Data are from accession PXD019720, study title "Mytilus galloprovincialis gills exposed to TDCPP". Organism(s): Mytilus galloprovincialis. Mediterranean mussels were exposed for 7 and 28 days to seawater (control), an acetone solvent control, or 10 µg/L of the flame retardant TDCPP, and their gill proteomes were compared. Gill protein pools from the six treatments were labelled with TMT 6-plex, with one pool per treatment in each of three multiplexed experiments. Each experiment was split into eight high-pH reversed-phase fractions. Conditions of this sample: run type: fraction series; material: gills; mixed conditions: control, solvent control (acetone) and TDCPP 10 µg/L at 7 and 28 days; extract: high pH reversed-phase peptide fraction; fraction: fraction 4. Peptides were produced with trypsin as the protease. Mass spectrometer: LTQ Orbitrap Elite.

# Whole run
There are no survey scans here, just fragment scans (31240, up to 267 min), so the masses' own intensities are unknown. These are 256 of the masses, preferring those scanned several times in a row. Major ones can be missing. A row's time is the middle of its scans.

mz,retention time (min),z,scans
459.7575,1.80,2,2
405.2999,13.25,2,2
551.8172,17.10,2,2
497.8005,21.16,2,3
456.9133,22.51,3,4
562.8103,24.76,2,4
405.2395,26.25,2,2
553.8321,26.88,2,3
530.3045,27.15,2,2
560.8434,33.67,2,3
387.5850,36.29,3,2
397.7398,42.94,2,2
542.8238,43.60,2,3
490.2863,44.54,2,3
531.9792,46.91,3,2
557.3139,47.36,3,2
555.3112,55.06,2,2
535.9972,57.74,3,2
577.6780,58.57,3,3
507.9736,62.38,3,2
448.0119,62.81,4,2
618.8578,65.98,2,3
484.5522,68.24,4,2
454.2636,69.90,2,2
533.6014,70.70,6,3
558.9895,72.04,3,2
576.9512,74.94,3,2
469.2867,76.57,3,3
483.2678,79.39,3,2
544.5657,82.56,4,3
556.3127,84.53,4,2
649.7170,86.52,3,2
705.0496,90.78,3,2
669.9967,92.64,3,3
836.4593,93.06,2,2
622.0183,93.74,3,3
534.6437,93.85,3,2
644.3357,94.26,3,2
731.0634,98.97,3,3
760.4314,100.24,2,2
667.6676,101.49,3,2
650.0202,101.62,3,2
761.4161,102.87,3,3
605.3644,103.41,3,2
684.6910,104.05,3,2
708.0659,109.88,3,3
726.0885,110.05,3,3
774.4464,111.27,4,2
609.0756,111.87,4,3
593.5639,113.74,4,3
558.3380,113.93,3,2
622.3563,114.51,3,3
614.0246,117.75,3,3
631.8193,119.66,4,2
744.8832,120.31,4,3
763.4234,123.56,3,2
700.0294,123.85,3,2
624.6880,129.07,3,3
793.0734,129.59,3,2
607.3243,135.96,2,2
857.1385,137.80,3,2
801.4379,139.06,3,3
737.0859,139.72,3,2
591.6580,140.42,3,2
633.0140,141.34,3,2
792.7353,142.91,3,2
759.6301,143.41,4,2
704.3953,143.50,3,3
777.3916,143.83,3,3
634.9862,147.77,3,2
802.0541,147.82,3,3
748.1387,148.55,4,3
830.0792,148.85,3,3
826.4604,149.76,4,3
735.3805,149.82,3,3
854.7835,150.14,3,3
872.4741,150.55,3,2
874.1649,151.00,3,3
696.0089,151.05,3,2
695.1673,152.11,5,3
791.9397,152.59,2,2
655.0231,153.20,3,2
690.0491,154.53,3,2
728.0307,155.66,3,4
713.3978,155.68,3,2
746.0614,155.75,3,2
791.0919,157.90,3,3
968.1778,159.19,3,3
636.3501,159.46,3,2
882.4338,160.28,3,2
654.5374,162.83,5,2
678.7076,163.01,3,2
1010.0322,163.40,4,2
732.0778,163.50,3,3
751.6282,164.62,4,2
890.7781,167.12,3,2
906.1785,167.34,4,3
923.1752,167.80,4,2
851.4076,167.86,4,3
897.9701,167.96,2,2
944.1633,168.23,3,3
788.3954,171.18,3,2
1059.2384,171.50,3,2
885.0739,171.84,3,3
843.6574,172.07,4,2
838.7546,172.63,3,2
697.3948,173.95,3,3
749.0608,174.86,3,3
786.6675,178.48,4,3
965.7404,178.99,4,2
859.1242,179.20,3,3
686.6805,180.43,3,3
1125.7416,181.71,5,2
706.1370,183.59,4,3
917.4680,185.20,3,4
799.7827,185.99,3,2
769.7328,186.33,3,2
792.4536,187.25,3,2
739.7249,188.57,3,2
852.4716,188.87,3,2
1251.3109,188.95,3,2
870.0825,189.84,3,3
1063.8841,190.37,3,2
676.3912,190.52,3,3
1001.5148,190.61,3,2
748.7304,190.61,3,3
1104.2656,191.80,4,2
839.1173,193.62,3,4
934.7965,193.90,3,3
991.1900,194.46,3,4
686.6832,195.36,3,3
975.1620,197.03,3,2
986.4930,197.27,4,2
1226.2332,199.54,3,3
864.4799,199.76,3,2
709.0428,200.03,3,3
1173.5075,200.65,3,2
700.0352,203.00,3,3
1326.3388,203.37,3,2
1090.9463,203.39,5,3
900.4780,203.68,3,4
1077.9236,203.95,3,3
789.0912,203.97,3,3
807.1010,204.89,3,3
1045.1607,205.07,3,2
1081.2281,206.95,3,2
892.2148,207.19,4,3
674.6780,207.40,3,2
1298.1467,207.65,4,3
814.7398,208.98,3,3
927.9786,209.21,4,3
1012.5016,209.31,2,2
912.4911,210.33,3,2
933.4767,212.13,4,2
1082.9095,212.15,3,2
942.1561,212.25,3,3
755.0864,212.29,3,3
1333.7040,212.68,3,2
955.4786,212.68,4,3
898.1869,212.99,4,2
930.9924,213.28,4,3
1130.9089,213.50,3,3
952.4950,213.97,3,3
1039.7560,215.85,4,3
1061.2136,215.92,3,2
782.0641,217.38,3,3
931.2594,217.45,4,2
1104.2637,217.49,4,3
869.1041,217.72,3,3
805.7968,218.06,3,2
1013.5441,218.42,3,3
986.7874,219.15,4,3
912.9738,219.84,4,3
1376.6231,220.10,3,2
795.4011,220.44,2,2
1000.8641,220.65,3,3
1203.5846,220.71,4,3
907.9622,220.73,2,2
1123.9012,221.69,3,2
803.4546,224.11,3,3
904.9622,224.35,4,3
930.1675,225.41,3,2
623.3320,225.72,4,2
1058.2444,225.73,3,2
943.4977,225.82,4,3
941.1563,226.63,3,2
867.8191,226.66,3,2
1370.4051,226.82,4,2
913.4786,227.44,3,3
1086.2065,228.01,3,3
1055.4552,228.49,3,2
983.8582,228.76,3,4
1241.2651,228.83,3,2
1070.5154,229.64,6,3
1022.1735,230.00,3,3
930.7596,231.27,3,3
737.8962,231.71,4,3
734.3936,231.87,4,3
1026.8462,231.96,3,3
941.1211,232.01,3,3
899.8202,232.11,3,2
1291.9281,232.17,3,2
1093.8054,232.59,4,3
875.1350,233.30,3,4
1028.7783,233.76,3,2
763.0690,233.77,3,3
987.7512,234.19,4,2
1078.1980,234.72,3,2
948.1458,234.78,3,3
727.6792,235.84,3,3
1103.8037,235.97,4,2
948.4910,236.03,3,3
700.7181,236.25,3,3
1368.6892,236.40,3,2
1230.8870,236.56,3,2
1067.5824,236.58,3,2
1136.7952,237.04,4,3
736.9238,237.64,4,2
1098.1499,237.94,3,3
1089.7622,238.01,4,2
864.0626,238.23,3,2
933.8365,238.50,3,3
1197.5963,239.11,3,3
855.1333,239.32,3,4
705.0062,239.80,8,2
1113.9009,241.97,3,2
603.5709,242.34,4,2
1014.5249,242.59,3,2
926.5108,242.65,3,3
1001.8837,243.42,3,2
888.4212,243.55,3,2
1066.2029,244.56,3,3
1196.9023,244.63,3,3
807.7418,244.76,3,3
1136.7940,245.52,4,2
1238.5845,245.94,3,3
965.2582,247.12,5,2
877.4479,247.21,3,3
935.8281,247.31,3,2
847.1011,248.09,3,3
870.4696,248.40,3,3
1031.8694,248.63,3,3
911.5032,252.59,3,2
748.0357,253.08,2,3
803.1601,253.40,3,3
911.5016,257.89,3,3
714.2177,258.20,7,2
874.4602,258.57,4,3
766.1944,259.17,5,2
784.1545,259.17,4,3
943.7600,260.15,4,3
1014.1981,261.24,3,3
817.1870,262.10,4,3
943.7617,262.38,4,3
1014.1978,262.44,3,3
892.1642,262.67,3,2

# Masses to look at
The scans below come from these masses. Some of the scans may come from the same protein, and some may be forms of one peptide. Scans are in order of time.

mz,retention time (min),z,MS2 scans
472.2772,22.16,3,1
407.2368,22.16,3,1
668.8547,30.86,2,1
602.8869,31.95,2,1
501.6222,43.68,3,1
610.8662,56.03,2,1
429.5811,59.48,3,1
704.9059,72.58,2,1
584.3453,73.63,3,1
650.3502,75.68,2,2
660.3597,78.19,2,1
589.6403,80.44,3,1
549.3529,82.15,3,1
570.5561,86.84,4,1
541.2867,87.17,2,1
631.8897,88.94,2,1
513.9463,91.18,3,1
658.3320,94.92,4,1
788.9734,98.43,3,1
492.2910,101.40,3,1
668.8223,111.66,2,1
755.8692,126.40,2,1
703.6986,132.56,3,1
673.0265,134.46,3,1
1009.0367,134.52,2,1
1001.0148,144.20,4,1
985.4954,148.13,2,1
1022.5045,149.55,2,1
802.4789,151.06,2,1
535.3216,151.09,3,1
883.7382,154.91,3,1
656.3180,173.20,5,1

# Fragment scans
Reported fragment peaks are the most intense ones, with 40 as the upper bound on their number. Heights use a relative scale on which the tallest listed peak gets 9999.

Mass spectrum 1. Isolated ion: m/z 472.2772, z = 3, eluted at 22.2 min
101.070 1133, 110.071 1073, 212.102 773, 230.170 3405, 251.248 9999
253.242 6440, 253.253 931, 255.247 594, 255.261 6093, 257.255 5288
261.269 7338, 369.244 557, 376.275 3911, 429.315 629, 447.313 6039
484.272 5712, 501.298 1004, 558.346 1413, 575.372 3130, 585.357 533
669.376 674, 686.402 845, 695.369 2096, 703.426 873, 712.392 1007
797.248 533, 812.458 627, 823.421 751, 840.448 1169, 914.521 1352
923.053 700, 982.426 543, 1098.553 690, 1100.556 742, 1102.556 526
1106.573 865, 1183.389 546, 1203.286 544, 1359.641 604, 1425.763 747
Peak assignments: 376.28 = y1; 447.31 = y2; 575.37 = y3; 703.43 = y4; 914.52 = y6; 501.30 = b2; 712.39 = b4; 840.45 = b5; 558.35 = y3-17; 686.40 = y4-17; 484.27 = b2-17; 695.37 = b4-17; 823.42 = b5-17; 812.46 = a5; 101.07 = imm Q; 230.17 = whole tag
Assignment: [TMT6plex]-RDPNQQAK[TMT6plex] (99%)
From: Adaptin ear-binding coat-associated protein 1/2 (MGAL_10B057998, A0A8B6GGL2)

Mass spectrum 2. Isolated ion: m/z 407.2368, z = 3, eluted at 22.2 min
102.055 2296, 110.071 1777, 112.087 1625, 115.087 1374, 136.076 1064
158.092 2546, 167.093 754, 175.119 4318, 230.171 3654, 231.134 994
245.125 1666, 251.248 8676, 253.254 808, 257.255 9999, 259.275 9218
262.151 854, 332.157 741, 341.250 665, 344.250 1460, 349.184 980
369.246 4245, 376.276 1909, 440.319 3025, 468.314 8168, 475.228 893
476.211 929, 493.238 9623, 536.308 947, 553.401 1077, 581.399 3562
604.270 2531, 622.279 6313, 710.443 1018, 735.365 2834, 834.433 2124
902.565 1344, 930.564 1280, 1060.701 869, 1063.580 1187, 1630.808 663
Peak assignments: 175.12 = y1; 262.15 = y2; 349.18 = y3; 493.24 = y5; 622.28 = y6; 735.37 = y7; 834.43 = y8; 158.09 = y1-17; 245.13 = y2-17; 332.16 = y3-17; 475.23 = y5-18; 476.21 = y5-17; 604.27 = y6-18; 468.31 = b2-17; 581.40 = b3-17; 710.44 = b4-17; 102.06 = imm E; 112.09 = imm R-17; 230.17 = whole tag
Assignment: [TMT6plex]-RVIESGSSR (99%)
From: Uncharacterized protein (MGAL_10B054671, A0A8B6E647)

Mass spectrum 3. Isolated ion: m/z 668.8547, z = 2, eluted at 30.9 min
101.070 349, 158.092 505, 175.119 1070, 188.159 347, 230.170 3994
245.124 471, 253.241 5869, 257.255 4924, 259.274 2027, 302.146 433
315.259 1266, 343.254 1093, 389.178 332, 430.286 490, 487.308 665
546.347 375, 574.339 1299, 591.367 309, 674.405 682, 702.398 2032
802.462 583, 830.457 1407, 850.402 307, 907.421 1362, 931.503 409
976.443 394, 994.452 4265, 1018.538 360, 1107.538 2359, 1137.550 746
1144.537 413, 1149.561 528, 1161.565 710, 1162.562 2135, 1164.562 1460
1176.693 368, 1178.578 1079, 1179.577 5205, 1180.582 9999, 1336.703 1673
Peak assignments: 175.12 = y1; 850.40 = y8; 907.42 = y9; 994.45 = y10; 343.25 = b1; 430.29 = b2; 487.31 = b3; 574.34 = b4; 702.40 = b5; 830.46 = b6; 931.50 = b7; 1018.54 = b8; 158.09 = y1-17; 245.12 = y2-17; 302.15 = y3-17; 389.18 = y4-17; 976.44 = y10-18; 315.26 = a1; 546.35 = a4; 674.41 = a5; 802.46 = a6; 1336.70 = precursor; 101.07 = imm Q; 230.17 = whole tag
Assignment: [TMT6plex]-LSGSQQTSGSR (99%)
From: Uncharacterized protein (MGAL_10B054671, A0A8B6E647)

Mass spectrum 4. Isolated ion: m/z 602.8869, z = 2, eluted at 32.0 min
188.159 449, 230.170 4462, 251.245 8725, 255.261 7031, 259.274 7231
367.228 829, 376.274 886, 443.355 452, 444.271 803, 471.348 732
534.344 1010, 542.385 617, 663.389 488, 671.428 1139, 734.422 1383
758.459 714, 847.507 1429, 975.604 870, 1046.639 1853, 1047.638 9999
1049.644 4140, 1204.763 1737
Peak assignments: 376.27 = y1; 534.34 = y3; 663.39 = y4; 734.42 = y5; 847.51 = y6; 471.35 = b2; 542.39 = b3; 671.43 = b4; 758.46 = b5; 443.36 = a2; 1204.76 = precursor; 230.17 = whole tag
Assignment: [TMT6plex]-KLAESAK[TMT6plex] (45%) / K[TMT6plex]LAESAK[TMT6plex] (45%)
The fragments leave the site open.
From: Citrate synthase (MGAL_10B048303, A0A8B6C153)

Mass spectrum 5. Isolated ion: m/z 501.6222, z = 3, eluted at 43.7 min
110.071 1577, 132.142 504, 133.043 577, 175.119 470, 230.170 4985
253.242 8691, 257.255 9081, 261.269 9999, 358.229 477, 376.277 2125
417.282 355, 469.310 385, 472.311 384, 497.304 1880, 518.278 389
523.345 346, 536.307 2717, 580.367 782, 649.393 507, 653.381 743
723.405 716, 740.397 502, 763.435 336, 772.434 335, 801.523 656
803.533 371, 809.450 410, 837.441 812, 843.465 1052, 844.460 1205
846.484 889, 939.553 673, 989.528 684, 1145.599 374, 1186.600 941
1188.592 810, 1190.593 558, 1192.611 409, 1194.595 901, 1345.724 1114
Peak assignments: 376.28 = y1; 536.31 = y2; 649.39 = y3; 763.44 = y4; 989.53 = y6; 358.23 = b1; 497.30 = b2-17; 723.41 = b4-17; 837.44 = b5-17; 133.04 = imm C(cam); 230.17 = whole tag
Assignment: [TMT6plex]-QRPENIC[Carbamidomethyl]K[TMT6plex] (99%)
From: Uncharacterized protein (MGAL_10B054671, A0A8B6E647)

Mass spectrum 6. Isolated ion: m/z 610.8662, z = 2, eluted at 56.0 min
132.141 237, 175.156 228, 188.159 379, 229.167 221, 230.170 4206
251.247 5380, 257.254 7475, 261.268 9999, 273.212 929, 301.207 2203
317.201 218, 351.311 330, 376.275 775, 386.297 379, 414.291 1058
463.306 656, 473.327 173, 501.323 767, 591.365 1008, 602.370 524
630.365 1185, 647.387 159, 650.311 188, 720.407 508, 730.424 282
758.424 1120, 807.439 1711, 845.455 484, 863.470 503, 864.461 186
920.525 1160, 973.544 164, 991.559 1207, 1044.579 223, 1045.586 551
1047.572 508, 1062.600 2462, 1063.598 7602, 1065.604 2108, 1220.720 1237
Peak assignments: 376.28 = y1; 463.31 = y2; 591.37 = y3; 720.41 = y4; 807.44 = y5; 920.53 = y6; 301.21 = b1; 414.29 = b2; 501.32 = b3; 630.37 = b4; 758.42 = b5; 845.46 = b6; 273.21 = a1; 386.30 = a2; 473.33 = a3; 602.37 = a4; 730.42 = a5; 1220.72 = precursor; 230.17 = whole tag
Assignment: [TMT6plex]-ALSEQSK[TMT6plex] (99%)
From: Aminopeptidase (MGAL_10B092216A, A0A8B6HNS1)

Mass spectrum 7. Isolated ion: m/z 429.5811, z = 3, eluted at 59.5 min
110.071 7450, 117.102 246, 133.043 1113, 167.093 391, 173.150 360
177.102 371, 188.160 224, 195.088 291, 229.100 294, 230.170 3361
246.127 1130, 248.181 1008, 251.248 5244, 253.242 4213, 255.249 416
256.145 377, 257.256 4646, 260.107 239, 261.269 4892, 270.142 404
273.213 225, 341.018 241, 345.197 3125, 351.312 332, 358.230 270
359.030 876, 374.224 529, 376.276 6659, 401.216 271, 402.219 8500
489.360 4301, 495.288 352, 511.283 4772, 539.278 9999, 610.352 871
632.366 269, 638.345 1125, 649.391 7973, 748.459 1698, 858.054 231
Peak assignments: 376.28 = y1; 489.36 = y2; 649.39 = y3; 748.46 = y4; 345.20 = b1; 402.22 = b2; 539.28 = b3; 270.14 = b3^2; 638.35 = b4; 632.37 = y3-17; 374.22 = a2; 511.28 = a3; 610.35 = a4; 167.09 = internal GH-28; 195.09 = internal GH; 260.11 = internal VC[Carbamidomethyl]; 110.07 = imm H; 133.04 = imm C(cam); 230.17 = whole tag
Assignment: [TMT6plex]-N[Deamidated]GHVC[Carbamidomethyl]IK[TMT6plex] (99%)
From: Translation initiation factor 5A (MGAL_10B070807, A0A8B6BUC5)

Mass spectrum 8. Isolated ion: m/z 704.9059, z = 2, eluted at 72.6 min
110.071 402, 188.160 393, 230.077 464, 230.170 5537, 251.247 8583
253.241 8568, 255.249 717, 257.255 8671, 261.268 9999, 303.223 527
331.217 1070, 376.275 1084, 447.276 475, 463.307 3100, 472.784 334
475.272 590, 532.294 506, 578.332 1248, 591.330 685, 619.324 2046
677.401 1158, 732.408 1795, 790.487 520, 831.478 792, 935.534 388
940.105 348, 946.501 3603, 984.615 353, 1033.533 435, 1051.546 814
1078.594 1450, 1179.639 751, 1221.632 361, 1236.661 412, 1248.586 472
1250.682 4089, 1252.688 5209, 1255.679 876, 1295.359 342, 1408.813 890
Peak assignments: 376.28 = y1; 463.31 = y2; 578.33 = y3; 677.40 = y4; 790.49 = y5; 1078.59 = y9; 331.22 = b1; 475.27 = b3; 532.29 = b4; 619.32 = b5; 732.41 = b6; 831.48 = b7; 946.50 = b8; 1033.53 = b9; 303.22 = a1; 447.28 = a3; 591.33 = a5; 230.17 = whole tag
Assignment: [TMT6plex]-TGSGSIVDSK[TMT6plex] (99%)
From: Uncharacterized protein (MGAL_10B054671, A0A8B6E647)

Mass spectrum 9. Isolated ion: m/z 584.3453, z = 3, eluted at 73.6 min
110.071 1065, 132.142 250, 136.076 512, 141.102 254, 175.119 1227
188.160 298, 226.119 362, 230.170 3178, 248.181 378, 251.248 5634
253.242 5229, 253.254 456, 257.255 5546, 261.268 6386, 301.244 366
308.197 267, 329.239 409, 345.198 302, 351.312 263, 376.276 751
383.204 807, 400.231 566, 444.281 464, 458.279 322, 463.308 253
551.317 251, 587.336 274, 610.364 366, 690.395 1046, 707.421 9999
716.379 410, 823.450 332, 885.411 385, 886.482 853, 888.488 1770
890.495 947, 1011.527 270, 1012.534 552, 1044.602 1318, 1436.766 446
Peak assignments: 175.12 = y1; 400.23 = y3; 610.36 = y5; 707.42 = y6; 329.24 = b1; 458.28 = b2; 1044.60 = b5; 383.20 = y3-17; 690.40 = y6-17; 301.24 = a1; 308.20 = internal PPL; 587.34 = internal NK[TMT6plex]D; 716.38 = internal ENK[TMT6plex]D; 230.17 = whole tag
Assignment: [TMT6plex]-VENK[TMT6plex]DPPLPQR (99%)
From: AFG3 family protein (MGAL_10B040840, A0A8B6DJM9)

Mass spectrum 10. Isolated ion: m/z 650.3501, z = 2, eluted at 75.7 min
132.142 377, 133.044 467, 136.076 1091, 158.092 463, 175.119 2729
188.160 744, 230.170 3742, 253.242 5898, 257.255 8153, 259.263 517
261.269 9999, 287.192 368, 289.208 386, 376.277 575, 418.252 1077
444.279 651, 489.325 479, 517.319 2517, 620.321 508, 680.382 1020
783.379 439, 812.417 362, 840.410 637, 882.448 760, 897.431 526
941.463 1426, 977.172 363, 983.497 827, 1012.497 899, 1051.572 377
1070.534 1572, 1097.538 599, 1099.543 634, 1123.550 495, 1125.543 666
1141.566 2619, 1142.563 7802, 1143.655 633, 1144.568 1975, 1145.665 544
Peak assignments: 175.12 = y1; 620.32 = y5; 783.38 = y6; 882.45 = y7; 983.50 = y8; 418.25 = b2; 517.32 = b3; 680.38 = b4; 840.41 = b5; 941.46 = b6; 1012.50 = b7; 158.09 = y1-17; 289.21 = a1; 489.33 = a3; 812.42 = a5; 133.04 = imm C(cam); 136.08 = imm Y; 230.17 = whole tag
Assignment: [TMT6plex]-STVYC[Carbamidomethyl]TAIR (99%)
From: Aminopeptidase (MGAL_10B092216A, A0A8B6HNS1)

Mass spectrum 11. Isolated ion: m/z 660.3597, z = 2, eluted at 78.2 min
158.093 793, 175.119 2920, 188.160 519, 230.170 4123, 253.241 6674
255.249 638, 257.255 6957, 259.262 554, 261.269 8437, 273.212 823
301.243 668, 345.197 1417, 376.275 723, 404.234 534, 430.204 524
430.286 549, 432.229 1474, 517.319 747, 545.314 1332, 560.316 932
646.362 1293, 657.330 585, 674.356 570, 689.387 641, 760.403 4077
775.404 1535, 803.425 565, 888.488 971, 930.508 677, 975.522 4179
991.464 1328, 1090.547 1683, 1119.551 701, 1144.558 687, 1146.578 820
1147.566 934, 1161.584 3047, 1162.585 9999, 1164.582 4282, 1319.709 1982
Peak assignments: 175.12 = y1; 560.32 = y6; 674.36 = y7; 775.40 = y8; 888.49 = y9; 975.52 = y10; 345.20 = b1; 432.23 = b2; 545.31 = b3; 646.36 = b4; 760.40 = b5; 930.51 = b7; 158.09 = y1-17; 430.20 = y5-17; 657.33 = y7-17; 404.23 = a2; 517.32 = a3; 1319.71 = precursor; 230.17 = whole tag
Assignment: [TMT6plex]-DSITNLGSGAR (99%)
From: Aminopeptidase (MGAL_10B092216A, A0A8B6HNS1)

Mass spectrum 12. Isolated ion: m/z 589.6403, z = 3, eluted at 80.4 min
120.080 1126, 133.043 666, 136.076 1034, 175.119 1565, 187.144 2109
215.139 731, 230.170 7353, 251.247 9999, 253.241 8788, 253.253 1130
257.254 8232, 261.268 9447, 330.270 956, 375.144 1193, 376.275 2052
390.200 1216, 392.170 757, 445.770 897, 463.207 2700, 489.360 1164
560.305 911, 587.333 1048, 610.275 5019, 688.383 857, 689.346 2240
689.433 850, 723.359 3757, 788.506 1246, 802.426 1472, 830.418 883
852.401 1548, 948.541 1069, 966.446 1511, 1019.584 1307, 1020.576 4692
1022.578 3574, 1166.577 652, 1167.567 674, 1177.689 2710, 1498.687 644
Peak assignments: 175.12 = y1; 392.17 = y3; 463.21 = y4; 610.28 = y5; 723.36 = y6; 852.40 = y7; 966.45 = y8; 215.14 = b2; 375.14 = y3-17; 187.14 = a2; 390.20 = internal ELF; 587.33 = internal NDK[TMT6plex]; 688.38 = internal TNDK[TMT6plex]; 120.08 = imm F; 133.04 = imm C(cam); 230.17 = whole tag
Assignment: ITNDK[TMT6plex]NELFAC[Carbamidomethyl]GR (99%)
From: MD-2-related lipid-recognition domain-containing protein (MGAL_10B057999, A0A8B6HSA5)

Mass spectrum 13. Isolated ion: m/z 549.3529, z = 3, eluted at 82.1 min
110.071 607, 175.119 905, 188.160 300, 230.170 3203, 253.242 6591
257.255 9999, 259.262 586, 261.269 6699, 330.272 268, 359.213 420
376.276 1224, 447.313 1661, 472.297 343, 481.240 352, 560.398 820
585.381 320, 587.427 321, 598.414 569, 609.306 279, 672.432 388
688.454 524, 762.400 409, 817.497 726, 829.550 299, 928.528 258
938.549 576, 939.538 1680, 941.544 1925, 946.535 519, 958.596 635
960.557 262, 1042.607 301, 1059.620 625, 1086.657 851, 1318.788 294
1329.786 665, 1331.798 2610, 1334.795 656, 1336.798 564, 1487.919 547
Peak assignments: 376.28 = y1; 447.31 = y2; 560.40 = y3; 688.45 = y4; 817.50 = y5; 946.54 = y6; 1059.62 = y7; 587.43 = b1; 829.55 = b3; 958.60 = b4; 1086.66 = b5; 928.53 = y6-18; 1042.61 = y7-17; 230.17 = whole tag
Assignment: [TMT6plex]-K[TMT6plex]LEEQIAK[TMT6plex] (99%)
From: Superoxide dismutase, Cu-Zn family (MGAL_10B006249, A0A8B6H5V4)

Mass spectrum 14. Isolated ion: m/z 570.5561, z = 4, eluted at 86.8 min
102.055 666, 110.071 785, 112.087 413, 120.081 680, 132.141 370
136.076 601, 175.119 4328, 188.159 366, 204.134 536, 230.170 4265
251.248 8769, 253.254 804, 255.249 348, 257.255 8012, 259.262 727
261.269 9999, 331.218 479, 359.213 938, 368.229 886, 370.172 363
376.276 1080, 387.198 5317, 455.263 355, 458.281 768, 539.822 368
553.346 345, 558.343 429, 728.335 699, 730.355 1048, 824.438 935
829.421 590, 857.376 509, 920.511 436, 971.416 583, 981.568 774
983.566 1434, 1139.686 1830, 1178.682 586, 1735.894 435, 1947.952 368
Peak assignments: 175.12 = y1; 387.20 = y3; 359.21 = b1; 458.28 = b2; 1178.68 = b6; 370.17 = y3-17; 728.34 = y6-17; 857.38 = y7-17; 971.42 = y8-17; 829.42 = y12-17^2; 331.22 = a1; 102.06 = imm E; 112.09 = imm R-17; 120.08 = imm F; 230.17 = whole tag
Assignment: [TMT6plex]-EVFK[TMT6plex]DTLNESRDPDR (90%)
From: BTB domain-containing protein (MGAL_10B046751, A0A8B6D188)

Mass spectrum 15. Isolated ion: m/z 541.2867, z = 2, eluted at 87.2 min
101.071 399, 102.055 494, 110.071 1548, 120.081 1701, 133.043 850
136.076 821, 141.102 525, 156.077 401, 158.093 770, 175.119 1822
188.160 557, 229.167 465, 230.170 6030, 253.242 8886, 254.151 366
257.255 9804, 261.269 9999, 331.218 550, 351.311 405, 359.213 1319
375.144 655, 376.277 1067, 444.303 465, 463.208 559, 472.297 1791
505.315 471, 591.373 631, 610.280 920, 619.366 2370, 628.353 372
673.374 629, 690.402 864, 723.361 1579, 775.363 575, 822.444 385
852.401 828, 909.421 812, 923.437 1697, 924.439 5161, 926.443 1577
Relative to scan 12, the neutral mass is about 685.34 Da lighter. Recurring here: that scan's y1, y4, y5 and y6.
Peak assignments: 175.12 = y1; 463.21 = y4; 610.28 = y5; 723.36 = y6; 359.21 = b1; 472.30 = b2; 619.37 = b3; 690.40 = b4; 158.09 = y1-17; 375.14 = y3-17; 331.22 = a1; 444.30 = a2; 591.37 = a3; 102.06 = imm E; 120.08 = imm F; 133.04 = imm C(cam); 230.17 = whole tag
Assignment: [TMT6plex]-ELFAC[Carbamidomethyl]GR (99%)
From: MD-2-related lipid-recognition domain-containing protein (MGAL_10B057999, A0A8B6HSA5)

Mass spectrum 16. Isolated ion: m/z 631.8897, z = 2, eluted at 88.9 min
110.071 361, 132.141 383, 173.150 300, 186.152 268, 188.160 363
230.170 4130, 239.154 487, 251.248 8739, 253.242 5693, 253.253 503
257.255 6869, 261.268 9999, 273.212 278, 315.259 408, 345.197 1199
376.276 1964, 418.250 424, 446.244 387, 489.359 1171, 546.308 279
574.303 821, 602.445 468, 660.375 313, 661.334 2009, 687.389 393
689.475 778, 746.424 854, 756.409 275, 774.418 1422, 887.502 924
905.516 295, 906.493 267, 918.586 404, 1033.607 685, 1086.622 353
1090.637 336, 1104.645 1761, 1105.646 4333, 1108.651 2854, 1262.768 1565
Peak assignments: 376.28 = y1; 489.36 = y2; 602.45 = y3; 689.48 = y4; 918.59 = y6; 345.20 = b1; 446.24 = b2; 574.30 = b3; 661.33 = b4; 774.42 = b5; 887.50 = b6; 756.41 = b5-18; 418.25 = a2; 546.31 = a3; 746.42 = a5; 1262.77 = precursor; 230.17 = whole tag
Assignment: [TMT6plex]-DTQSILK[TMT6plex] (99%)
From: Ficolin (MGAL_10B086379, A0A8B6EX48)

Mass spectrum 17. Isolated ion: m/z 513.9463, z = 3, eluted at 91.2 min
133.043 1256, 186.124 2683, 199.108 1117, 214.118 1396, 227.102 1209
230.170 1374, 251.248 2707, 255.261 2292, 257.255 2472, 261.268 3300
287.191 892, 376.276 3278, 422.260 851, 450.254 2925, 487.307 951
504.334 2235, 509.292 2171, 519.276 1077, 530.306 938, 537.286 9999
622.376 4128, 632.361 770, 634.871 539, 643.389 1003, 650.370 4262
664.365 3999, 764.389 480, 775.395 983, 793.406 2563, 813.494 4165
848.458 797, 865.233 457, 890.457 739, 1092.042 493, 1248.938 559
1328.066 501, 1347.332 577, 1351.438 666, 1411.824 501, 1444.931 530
Peak assignments: 376.28 = y1; 504.33 = y2; 664.37 = y3; 793.41 = y4; 890.46 = y5; 287.19 = b1; 450.25 = b2; 537.29 = b3; 650.37 = b4; 487.31 = y2-17; 775.40 = y4-18; 519.28 = b3-18; 632.36 = b4-18; 422.26 = a2; 509.29 = a3; 622.38 = a4; 199.11 = internal PE-28; 227.10 = internal PE; 133.04 = imm C(cam); 230.17 = whole tag
Assignment: [TMT6plex]-GYSIPEC[Carbamidomethyl]QK[TMT6plex] (99%)
From: Citrate synthase (MGAL_10B048303, A0A8B6C153)

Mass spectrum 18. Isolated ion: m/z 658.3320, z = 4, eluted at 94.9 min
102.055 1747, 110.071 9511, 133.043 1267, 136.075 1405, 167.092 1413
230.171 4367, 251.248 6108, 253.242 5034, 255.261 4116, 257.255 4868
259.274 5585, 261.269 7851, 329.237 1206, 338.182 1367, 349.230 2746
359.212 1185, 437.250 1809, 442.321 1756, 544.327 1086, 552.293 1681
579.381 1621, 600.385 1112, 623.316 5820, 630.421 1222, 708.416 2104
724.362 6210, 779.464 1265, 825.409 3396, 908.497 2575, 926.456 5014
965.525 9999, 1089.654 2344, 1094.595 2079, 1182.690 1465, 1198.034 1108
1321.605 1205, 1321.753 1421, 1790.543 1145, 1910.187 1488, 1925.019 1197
Peak assignments: 338.18 = y2; 437.25 = y3; 623.32 = y5; 724.36 = y6; 825.41 = y7; 926.46 = y8; 329.24 = b1; 442.32 = b2; 579.38 = b3; 779.46 = b5; 908.50 = b6; 965.53 = b7; 102.06 = imm E; 110.07 = imm H; 133.04 = imm C(cam); 136.08 = imm Y; 230.17 = whole tag
Assignment: [TMT6plex]-VLHEAEGHIVTC[Carbamidomethyl]ETTTGEVYR (99%)
From: Small nuclear ribonucleoprotein Sm D3 (MGAL_10B063693, A0A8B6HEZ7)

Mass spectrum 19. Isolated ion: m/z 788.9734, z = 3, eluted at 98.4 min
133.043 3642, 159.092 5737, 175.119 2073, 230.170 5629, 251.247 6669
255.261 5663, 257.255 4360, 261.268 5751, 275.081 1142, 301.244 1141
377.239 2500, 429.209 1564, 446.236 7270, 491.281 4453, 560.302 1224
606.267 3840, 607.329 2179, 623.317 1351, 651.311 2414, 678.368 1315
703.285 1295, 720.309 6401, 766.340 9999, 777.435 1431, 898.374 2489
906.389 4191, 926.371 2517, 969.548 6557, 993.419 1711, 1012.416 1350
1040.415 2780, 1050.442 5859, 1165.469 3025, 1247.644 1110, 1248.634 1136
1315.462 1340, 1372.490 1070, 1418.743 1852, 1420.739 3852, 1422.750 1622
Peak assignments: 175.12 = y1; 446.24 = y4; 606.27 = y5; 720.31 = y6; 906.39 = y7; 993.42 = y8; 1050.44 = y9; 1165.47 = y10; 377.24 = b1; 491.28 = b2; 651.31 = b3; 766.34 = b4; 926.37 = b5; 1040.42 = b6; 1315.46 = b8; 1372.49 = b9; 429.21 = y4-17; 703.29 = y6-17; 623.32 = a3; 898.37 = a5; 1012.42 = a6; 275.08 = internal NC[Carbamidomethyl]; 133.04 = imm C(cam); 159.09 = imm W; 230.17 = whole tag
Assignment: [TMT6plex]-FNC[Carbamidomethyl]DC[Carbamidomethyl]NC[Carbamidomethyl]DGSWNC[Carbamidomethyl]P[Oxidation]ASR (70%) / other (30%)
From: Uncharacterized protein (MGAL_10B054671, A0A8B6E647), if the peptide is right

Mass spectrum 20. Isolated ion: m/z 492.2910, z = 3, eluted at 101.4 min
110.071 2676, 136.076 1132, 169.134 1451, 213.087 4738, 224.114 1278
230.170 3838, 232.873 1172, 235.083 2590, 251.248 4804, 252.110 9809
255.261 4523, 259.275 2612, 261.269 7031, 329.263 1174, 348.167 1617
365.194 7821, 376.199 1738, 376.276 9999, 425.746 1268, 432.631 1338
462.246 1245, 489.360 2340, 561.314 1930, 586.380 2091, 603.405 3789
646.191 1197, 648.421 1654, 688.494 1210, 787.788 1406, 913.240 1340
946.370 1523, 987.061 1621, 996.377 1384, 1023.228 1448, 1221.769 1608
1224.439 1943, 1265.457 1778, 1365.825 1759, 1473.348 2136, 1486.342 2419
Peak assignments: 376.28 = y1; 489.36 = y2; 603.41 = y3; 252.11 = b2; 365.19 = b3; 462.25 = b4; 561.31 = b5; 586.38 = y3-17; 235.08 = b2-17; 348.17 = b3-17; 224.11 = a2; 213.09 = internal PD; 110.07 = imm H; 230.17 = whole tag
Assignment: NHLPVPDVNLK[TMT6plex] (99%)
From: Sulfite oxidase (MGAL_10B073929, A0A8B6CNQ4)

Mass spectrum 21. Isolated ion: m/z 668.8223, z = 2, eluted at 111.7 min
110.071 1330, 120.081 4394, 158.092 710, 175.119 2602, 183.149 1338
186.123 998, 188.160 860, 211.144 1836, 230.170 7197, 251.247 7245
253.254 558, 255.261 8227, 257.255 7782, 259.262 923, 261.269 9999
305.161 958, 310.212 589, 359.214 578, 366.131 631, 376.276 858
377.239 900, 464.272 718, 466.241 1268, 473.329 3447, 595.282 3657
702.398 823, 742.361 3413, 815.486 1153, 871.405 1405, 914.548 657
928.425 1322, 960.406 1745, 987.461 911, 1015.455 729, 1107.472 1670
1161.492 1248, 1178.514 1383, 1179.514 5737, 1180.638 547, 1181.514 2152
Peak assignments: 175.12 = y1; 466.24 = y4; 595.28 = y5; 960.41 = y8; 377.24 = b1; 464.27 = b2; 742.36 = b4; 871.41 = b5; 928.43 = b6; 1015.46 = b7; 158.09 = y1-17; 305.16 = y2-17; 987.46 = a7; 366.13 = internal SYD; 120.08 = imm F; 230.17 = whole tag
Assignment: [TMT6plex]-FSYDEGSFR (99%)
From: Uncharacterized protein (MGAL_10B054671, A0A8B6E647)

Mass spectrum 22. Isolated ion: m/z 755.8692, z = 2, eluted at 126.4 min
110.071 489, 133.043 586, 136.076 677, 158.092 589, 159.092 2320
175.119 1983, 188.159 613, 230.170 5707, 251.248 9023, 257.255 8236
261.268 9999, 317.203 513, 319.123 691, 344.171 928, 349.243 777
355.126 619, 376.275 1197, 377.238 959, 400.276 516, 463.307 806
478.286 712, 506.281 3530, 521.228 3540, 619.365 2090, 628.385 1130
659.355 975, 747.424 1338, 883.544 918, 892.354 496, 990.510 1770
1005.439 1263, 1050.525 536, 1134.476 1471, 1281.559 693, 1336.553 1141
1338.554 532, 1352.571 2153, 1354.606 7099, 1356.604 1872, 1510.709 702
Peak assignments: 175.12 = y1; 521.23 = y3; 377.24 = b1; 506.28 = b2; 619.37 = b3; 747.42 = b4; 990.51 = b6; 158.09 = y1-17; 344.17 = y2-17; 349.24 = a1; 478.29 = a2; 133.04 = imm C(cam); 159.09 = imm W; 230.17 = whole tag
Assignment: [TMT6plex]-FEIQQDC[Carbamidomethyl]WR (99%)
From: Uncharacterized protein (MGAL_10B054671, A0A8B6E647)

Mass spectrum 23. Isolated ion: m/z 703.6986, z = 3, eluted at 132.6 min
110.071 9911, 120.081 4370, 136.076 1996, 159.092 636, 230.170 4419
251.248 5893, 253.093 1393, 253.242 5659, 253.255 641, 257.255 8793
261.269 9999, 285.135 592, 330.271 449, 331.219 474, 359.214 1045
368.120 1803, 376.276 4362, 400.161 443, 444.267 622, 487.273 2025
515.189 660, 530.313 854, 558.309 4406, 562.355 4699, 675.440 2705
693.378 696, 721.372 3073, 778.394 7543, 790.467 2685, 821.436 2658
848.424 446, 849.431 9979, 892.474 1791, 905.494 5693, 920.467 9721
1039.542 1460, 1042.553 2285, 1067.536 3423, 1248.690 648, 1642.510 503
Peak assignments: 376.28 = y1; 562.36 = y2; 675.44 = y3; 790.47 = y4; 905.49 = y5; 1042.55 = y6; 359.21 = b1; 487.27 = b2; 558.31 = b3; 721.37 = b4; 778.39 = b5; 849.43 = b6; 920.47 = b7; 1067.54 = b8; 331.22 = a1; 530.31 = a3; 693.38 = a4; 821.44 = a6; 892.47 = a7; 1039.54 = a8; 253.09 = internal HD; 285.14 = internal FH; 368.12 = internal HDD; 400.16 = internal FHD; 515.19 = internal FHDD; 110.07 = imm H; 120.08 = imm F; 136.08 = imm Y; 159.09 = imm W; 230.17 = whole tag
Assignment: [TMT6plex]-EQAYGAAFHDDLWK[TMT6plex] (99%)
From: Aminopeptidase (MGAL_10B092216A, A0A8B6HNS1)

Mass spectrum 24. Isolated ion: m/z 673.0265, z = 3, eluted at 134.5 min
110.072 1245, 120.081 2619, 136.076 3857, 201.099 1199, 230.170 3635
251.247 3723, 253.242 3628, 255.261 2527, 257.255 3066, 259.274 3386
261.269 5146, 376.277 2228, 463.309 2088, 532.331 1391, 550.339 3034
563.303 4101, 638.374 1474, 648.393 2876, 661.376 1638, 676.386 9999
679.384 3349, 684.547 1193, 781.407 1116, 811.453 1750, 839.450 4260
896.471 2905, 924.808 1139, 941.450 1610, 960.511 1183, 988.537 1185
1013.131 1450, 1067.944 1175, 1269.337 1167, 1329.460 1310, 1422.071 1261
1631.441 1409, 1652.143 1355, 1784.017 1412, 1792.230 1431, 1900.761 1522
Peak assignments: 376.28 = y1; 463.31 = y2; 550.34 = y3; 679.38 = y4; 563.30 = b3; 676.39 = b4; 839.45 = b5; 896.47 = b6; 532.33 = y3-18; 661.38 = y4-18; 648.39 = a4; 811.45 = a5; 120.08 = imm F; 136.08 = imm Y; 230.17 = whole tag
Assignment: [TMT6plex]-EFGLYGTNNLESSK[TMT6plex] (99%)
From: Prostaglandin-H2 D-isomerase / glutathione transferase (MGAL_10B084546, A0A8B6DUI6)

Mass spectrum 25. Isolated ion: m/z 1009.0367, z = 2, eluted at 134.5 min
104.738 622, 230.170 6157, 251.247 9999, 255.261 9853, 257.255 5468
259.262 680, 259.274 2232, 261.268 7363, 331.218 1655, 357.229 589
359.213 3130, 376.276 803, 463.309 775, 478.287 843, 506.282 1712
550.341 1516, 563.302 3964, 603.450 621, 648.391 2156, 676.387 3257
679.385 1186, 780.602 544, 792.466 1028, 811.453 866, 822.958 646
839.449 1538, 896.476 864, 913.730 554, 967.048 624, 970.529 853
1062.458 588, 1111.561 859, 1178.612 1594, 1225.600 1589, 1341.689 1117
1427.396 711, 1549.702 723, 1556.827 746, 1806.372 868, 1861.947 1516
The same neutral mass as scan 24, in a different charge state and at about the same time. The peaks in common include scan 24's b3, b4, b5, b6, y1, y2, y3 and y4.
Peak assignments: 376.28 = y1; 463.31 = y2; 550.34 = y3; 679.39 = y4; 792.47 = y5; 1178.61 = y9; 1341.69 = y10; 359.21 = b1; 506.28 = b2; 563.30 = b3; 676.39 = b4; 839.45 = b5; 896.48 = b6; 1111.56 = b8; 1225.60 = b9; 331.22 = a1; 478.29 = a2; 648.39 = a4; 811.45 = a5; 230.17 = whole tag
Assignment: [TMT6plex]-EFGLYGTNNLESSK[TMT6plex] (99%)
From: Prostaglandin-H2 D-isomerase / glutathione transferase (MGAL_10B084546, A0A8B6DUI6)

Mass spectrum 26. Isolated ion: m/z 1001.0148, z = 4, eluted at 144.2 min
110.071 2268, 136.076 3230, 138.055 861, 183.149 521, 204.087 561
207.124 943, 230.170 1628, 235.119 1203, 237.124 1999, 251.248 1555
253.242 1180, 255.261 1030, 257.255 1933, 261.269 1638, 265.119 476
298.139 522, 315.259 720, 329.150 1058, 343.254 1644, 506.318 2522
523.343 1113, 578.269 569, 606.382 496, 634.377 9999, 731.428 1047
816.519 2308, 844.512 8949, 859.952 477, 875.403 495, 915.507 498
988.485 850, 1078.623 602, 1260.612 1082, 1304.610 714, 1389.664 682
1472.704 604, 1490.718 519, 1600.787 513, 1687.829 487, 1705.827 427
Peak assignments: 329.15 = y2; 343.25 = b1; 506.32 = b2; 634.38 = b3; 731.43 = b4; 844.51 = b5; 1078.62 = b7; 859.95 = b13^2; 315.26 = a1; 606.38 = a3; 816.52 = a5; 207.12 = internal PH-28; 235.12 = internal PH; 237.12 = internal TY-28; 265.12 = internal TY; 298.14 = internal PAE; 578.27 = internal PHTNQ; 110.07 = imm H; 136.08 = imm Y; 230.17 = whole tag
Assignment: [TMT6plex]-IYQPLPHTNQPAELHSVQENK[TMT6plex]SEEETLTYF (90%)
From: Cystatin-A/B (MGAL_10B028728, A0A8B6BWY3)

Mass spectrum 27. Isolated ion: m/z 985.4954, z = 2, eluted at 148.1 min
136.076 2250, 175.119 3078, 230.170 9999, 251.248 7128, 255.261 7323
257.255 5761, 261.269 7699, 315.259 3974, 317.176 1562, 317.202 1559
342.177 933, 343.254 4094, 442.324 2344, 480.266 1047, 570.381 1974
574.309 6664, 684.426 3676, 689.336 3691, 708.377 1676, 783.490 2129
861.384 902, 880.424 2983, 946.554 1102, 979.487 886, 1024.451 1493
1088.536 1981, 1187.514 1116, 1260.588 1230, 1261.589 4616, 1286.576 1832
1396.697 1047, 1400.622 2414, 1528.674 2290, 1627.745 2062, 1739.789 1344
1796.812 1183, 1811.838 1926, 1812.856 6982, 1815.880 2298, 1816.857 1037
Peak assignments: 175.12 = y1; 574.31 = y4; 689.34 = y5; 861.38 = y7; 1024.45 = y8; 1187.51 = y9; 1286.58 = y10; 1400.62 = y11; 1528.67 = y12; 1627.75 = y13; 343.25 = b1; 442.32 = b2; 570.38 = b3; 684.43 = b4; 783.49 = b5; 946.55 = b6; 1396.70 = b10; 315.26 = a1; 342.18 = internal VQN; 136.08 = imm Y; 230.17 = whole tag
Assignment: [TMT6plex]-IVQNVYYGDDWNVR (90%)
From: Protein sleepless (MGAL_10B075248, A0A8B6EIQ6)

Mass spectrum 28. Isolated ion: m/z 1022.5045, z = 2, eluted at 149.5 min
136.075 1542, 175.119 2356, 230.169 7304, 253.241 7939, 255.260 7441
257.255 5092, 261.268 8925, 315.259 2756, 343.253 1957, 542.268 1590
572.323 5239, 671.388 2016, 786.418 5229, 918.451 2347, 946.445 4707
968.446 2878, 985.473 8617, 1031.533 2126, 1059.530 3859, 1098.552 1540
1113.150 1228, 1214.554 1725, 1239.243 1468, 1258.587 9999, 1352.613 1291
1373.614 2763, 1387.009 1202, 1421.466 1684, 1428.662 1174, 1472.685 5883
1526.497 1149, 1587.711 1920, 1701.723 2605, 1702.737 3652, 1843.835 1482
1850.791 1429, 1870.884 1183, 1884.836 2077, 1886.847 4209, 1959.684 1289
Peak assignments: 175.12 = y1; 542.27 = y4; 985.47 = y9; 1098.55 = y10; 1258.59 = y11; 1373.61 = y12; 1472.69 = y13; 1587.71 = y14; 343.25 = b1; 572.32 = b3; 671.39 = b4; 786.42 = b5; 946.45 = b6; 1059.53 = b7; 968.45 = y9-17; 315.26 = a1; 918.45 = a6; 1031.53 = a7; 136.08 = imm Y; 230.17 = whole tag
Assignment: [TMT6plex]-INDVDC[Carbamidomethyl]LPGTSTFGYR (99%)
From: NADH dehydrogenase (Ubiquinone) 1 beta subcomplex subunit 2 (MGAL_10B053600, A0A8B6FUE6)

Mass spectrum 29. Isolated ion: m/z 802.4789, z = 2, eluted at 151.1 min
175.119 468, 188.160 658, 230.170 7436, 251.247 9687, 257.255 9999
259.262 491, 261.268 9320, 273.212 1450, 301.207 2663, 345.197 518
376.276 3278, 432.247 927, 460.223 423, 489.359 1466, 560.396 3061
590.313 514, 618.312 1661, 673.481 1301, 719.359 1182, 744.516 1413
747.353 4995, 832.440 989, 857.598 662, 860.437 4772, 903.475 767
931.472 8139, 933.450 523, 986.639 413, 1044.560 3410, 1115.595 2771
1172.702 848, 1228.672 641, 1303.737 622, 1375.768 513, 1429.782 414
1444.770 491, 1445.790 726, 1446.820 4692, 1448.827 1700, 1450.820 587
Peak assignments: 376.28 = y1; 489.36 = y2; 560.40 = y3; 673.48 = y4; 744.52 = y5; 857.60 = y6; 986.64 = y7; 1172.70 = y9; 1303.74 = y10; 301.21 = b1; 432.25 = b2; 618.31 = b4; 747.35 = b5; 860.44 = b6; 931.47 = b7; 1044.56 = b8; 1115.60 = b9; 1228.67 = b10; 273.21 = a1; 590.31 = a4; 719.36 = a5; 832.44 = a6; 903.48 = a7; 230.17 = whole tag
Assignment: [TMT6plex]-AMGEELAIAIK[TMT6plex] (99%)
From: Translation initiation factor 5A (MGAL_10B070807, A0A8B6BUC5)

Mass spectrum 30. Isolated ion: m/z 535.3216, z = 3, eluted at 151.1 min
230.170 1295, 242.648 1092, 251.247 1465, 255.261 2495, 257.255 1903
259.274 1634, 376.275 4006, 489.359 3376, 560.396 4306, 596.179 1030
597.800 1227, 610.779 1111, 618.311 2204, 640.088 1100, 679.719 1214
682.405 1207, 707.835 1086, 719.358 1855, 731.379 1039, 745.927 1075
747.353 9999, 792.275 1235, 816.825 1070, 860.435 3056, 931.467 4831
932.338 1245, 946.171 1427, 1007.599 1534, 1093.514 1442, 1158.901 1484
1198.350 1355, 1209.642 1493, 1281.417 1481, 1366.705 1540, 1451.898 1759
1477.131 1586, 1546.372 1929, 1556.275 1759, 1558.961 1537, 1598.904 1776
The same neutral mass as scan 29, in a different charge state and at about the same time. The peaks in common include that scan's b4, b5, b6, b7, y1, y2 and y3.
Peak assignments: 376.28 = y1; 489.36 = y2; 560.40 = y3; 618.31 = b4; 747.35 = b5; 860.44 = b6; 931.47 = b7; 719.36 = a5; 230.17 = whole tag
Assignment: [TMT6plex]-AMGEELAIAIK[TMT6plex] (99%)
From: Translation initiation factor 5A (MGAL_10B070807, A0A8B6BUC5)

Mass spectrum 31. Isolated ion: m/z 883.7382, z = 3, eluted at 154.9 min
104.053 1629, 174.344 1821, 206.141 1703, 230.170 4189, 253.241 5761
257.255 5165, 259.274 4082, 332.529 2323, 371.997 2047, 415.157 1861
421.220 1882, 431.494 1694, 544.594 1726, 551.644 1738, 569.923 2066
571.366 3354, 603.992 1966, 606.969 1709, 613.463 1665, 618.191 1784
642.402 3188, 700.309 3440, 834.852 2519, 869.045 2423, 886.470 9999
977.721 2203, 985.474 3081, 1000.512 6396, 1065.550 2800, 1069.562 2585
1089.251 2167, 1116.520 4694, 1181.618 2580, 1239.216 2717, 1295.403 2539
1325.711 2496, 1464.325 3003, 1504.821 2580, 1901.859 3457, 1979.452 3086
Peak assignments: 700.31 = y5; 985.47 = y8; 1116.52 = y9; 571.37 = b3; 642.40 = b4; 886.47 = b6; 1000.51 = b7; 421.22 = y3-18; 104.05 = imm M; 230.17 = whole tag
Assignment: [TMT6plex]-LVEAEDNMNC[Carbamidomethyl]QMTAITC[Carbamidomethyl]TYR (90%)
From: Small nuclear ribonucleoprotein Sm D3 (MGAL_10B063693, A0A8B6HEZ7)

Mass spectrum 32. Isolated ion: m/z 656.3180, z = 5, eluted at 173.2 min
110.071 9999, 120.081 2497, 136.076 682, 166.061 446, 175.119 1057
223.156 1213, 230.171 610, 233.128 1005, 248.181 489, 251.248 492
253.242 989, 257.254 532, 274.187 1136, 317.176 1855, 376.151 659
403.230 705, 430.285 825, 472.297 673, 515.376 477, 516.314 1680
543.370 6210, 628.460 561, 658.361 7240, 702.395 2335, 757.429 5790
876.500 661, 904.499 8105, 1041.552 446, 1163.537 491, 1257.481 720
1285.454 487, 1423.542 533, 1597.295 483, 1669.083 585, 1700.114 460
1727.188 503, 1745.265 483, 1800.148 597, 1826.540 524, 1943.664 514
Peak assignments: 175.12 = y1; 274.19 = y2; 403.23 = y3; 516.31 = y4; 702.40 = y5; 472.30 = b2; 658.36 = b4; 757.43 = b5; 904.50 = b6; 1041.55 = b7; 876.50 = a6; 376.15 = internal PYD; 110.07 = imm H; 120.08 = imm F; 136.08 = imm Y; 230.17 = whole tag
Assignment: [TMT6plex]-LEADVFHLPYDAEDDRC[Carbamidomethyl]YHWLEVR (90%)
From: Metalloendopeptidase (MGAL_10B021822, A0A8B6HP21)

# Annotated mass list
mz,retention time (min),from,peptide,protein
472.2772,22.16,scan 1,[TMT6plex]-RDPNQQAK[TMT6plex],Adaptin ear-binding coat-associated protein 1/2 (A0A8B6GGL2)
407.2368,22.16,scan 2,[TMT6plex]-RVIESGSSR,Uncharacterized protein (A0A8B6E647)
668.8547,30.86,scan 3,[TMT6plex]-LSGSQQTSGSR,Uncharacterized protein (A0A8B6E647)
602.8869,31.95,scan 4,[TMT6plex]-KLAESAK[TMT6plex] (site uncertain),Citrate synthase (A0A8B6C153)
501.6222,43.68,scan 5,[TMT6plex]-QRPENIC[Carbamidomethyl]K[TMT6plex],Uncharacterized protein (A0A8B6E647)
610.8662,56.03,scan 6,[TMT6plex]-ALSEQSK[TMT6plex],Aminopeptidase (A0A8B6HNS1)
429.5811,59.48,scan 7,[TMT6plex]-N[Deamidated]GHVC[Carbamidomethyl]IK[TMT6plex],Translation initiation factor 5A (A0A8B6BUC5)
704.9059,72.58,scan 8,[TMT6plex]-TGSGSIVDSK[TMT6plex],Uncharacterized protein (A0A8B6E647)
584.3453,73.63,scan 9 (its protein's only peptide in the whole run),[TMT6plex]-VENK[TMT6plex]DPPLPQR,AFG3 family protein (A0A8B6DJM9) (rests on one peptide)
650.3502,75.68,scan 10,[TMT6plex]-STVYC[Carbamidomethyl]TAIR,Aminopeptidase (A0A8B6HNS1)
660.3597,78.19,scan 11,[TMT6plex]-DSITNLGSGAR,Aminopeptidase (A0A8B6HNS1)
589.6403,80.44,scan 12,ITNDK[TMT6plex]NELFAC[Carbamidomethyl]GR,MD-2-related lipid-recognition domain-containing protein (A0A8B6HSA5)
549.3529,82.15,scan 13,[TMT6plex]-K[TMT6plex]LEEQIAK[TMT6plex],"Superoxide dismutase, Cu-Zn family (A0A8B6H5V4)"
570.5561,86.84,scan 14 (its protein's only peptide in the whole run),[TMT6plex]-EVFK[TMT6plex]DTLNESRDPDR,BTB domain-containing protein (A0A8B6D188) (rests on one peptide)
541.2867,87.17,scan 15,[TMT6plex]-ELFAC[Carbamidomethyl]GR,MD-2-related lipid-recognition domain-containing protein (A0A8B6HSA5)
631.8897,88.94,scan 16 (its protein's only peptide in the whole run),[TMT6plex]-DTQSILK[TMT6plex],Ficolin (A0A8B6EX48) (rests on one peptide)
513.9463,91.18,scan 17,[TMT6plex]-GYSIPEC[Carbamidomethyl]QK[TMT6plex],Citrate synthase (A0A8B6C153)
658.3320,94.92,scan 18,[TMT6plex]-VLHEAEGHIVTC[Carbamidomethyl]ETTTGEVYR,Small nuclear ribonucleoprotein Sm D3 (A0A8B6HEZ7)
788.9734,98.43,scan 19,[TMT6plex]-FNC[Carbamidomethyl]DC[Carbamidomethyl]NC[Carbamidomethyl]DGSWNC[Carbamidomethyl]P[Oxidation]ASR (uncertain),"Uncharacterized protein (A0A8B6E647), if the peptide is right"
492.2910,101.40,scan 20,NHLPVPDVNLK[TMT6plex],Sulfite oxidase (A0A8B6CNQ4)
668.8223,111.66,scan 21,[TMT6plex]-FSYDEGSFR,Uncharacterized protein (A0A8B6E647)
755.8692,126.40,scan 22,[TMT6plex]-FEIQQDC[Carbamidomethyl]WR,Uncharacterized protein (A0A8B6E647)
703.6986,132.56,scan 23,[TMT6plex]-EQAYGAAFHDDLWK[TMT6plex],Aminopeptidase (A0A8B6HNS1)
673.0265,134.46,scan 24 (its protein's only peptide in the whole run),[TMT6plex]-EFGLYGTNNLESSK[TMT6plex],Prostaglandin-H2 D-isomerase / glutathione transferase (A0A8B6DUI6) (rests on one peptide)
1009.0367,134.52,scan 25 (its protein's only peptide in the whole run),[TMT6plex]-EFGLYGTNNLESSK[TMT6plex],Prostaglandin-H2 D-isomerase / glutathione transferase (A0A8B6DUI6) (rests on one peptide)
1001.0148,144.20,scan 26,[TMT6plex]-IYQPLPHTNQPAELHSVQENK[TMT6plex]SEEETLTYF,Cystatin-A/B (A0A8B6BWY3)
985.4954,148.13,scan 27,[TMT6plex]-IVQNVYYGDDWNVR,Protein sleepless (A0A8B6EIQ6)
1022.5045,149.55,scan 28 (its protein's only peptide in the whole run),[TMT6plex]-INDVDC[Carbamidomethyl]LPGTSTFGYR,NADH dehydrogenase (Ubiquinone) 1 beta subcomplex subunit 2 (A0A8B6FUE6) (rests on one peptide)
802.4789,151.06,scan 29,[TMT6plex]-AMGEELAIAIK[TMT6plex],Translation initiation factor 5A (A0A8B6BUC5)
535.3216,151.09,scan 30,[TMT6plex]-AMGEELAIAIK[TMT6plex],Translation initiation factor 5A (A0A8B6BUC5)
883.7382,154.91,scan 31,[TMT6plex]-LVEAEDNMNC[Carbamidomethyl]QMTAITC[Carbamidomethyl]TYR,Small nuclear ribonucleoprotein Sm D3 (A0A8B6HEZ7)
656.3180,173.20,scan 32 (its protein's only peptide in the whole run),[TMT6plex]-LEADVFHLPYDAEDDRC[Carbamidomethyl]YHWLEVR,Metalloendopeptidase (A0A8B6HP21) (rests on one peptide)

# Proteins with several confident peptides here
- Scans 2, 3, 5, 8, 21 and 22: 6 peptides of Uncharacterized protein (MGAL_10B054671, A0A8B6E647). These scans cover residues 463-471, 1292-1299, 1530-1538, 1897-1907, 1925-1933 and 1963-1972 of its 2322 residues. Scan 19 may belong here too.
- Scans 4 and 17: 2 peptides of Citrate synthase (MGAL_10B048303, A0A8B6C153). These scans cover residues 97-105 and 463-469 of its 469 residues.
- Scans 6, 10, 11 and 23: 4 peptides of Aminopeptidase (MGAL_10B092216A, A0A8B6HNS1). These scans cover residues 481-501, 777-785 and 906-916 of its 947 residues.
- Scans 7, 29 and 30: 2 peptides of Translation initiation factor 5A (MGAL_10B070807, A0A8B6BUC5). These scans cover residues 31-37 and 143-153 of its 324 residues.
- Scans 12 and 15: 2 peptides of MD-2-related lipid-recognition domain-containing protein (MGAL_10B057999, A0A8B6HSA5). These scans cover residues 357-369 of its 376 residues.
- Scans 18 and 31: 2 peptides of Small nuclear ribonucleoprotein Sm D3 (MGAL_10B063693, A0A8B6HEZ7). These scans cover residues 9-29 and 32-51 of its 131 residues.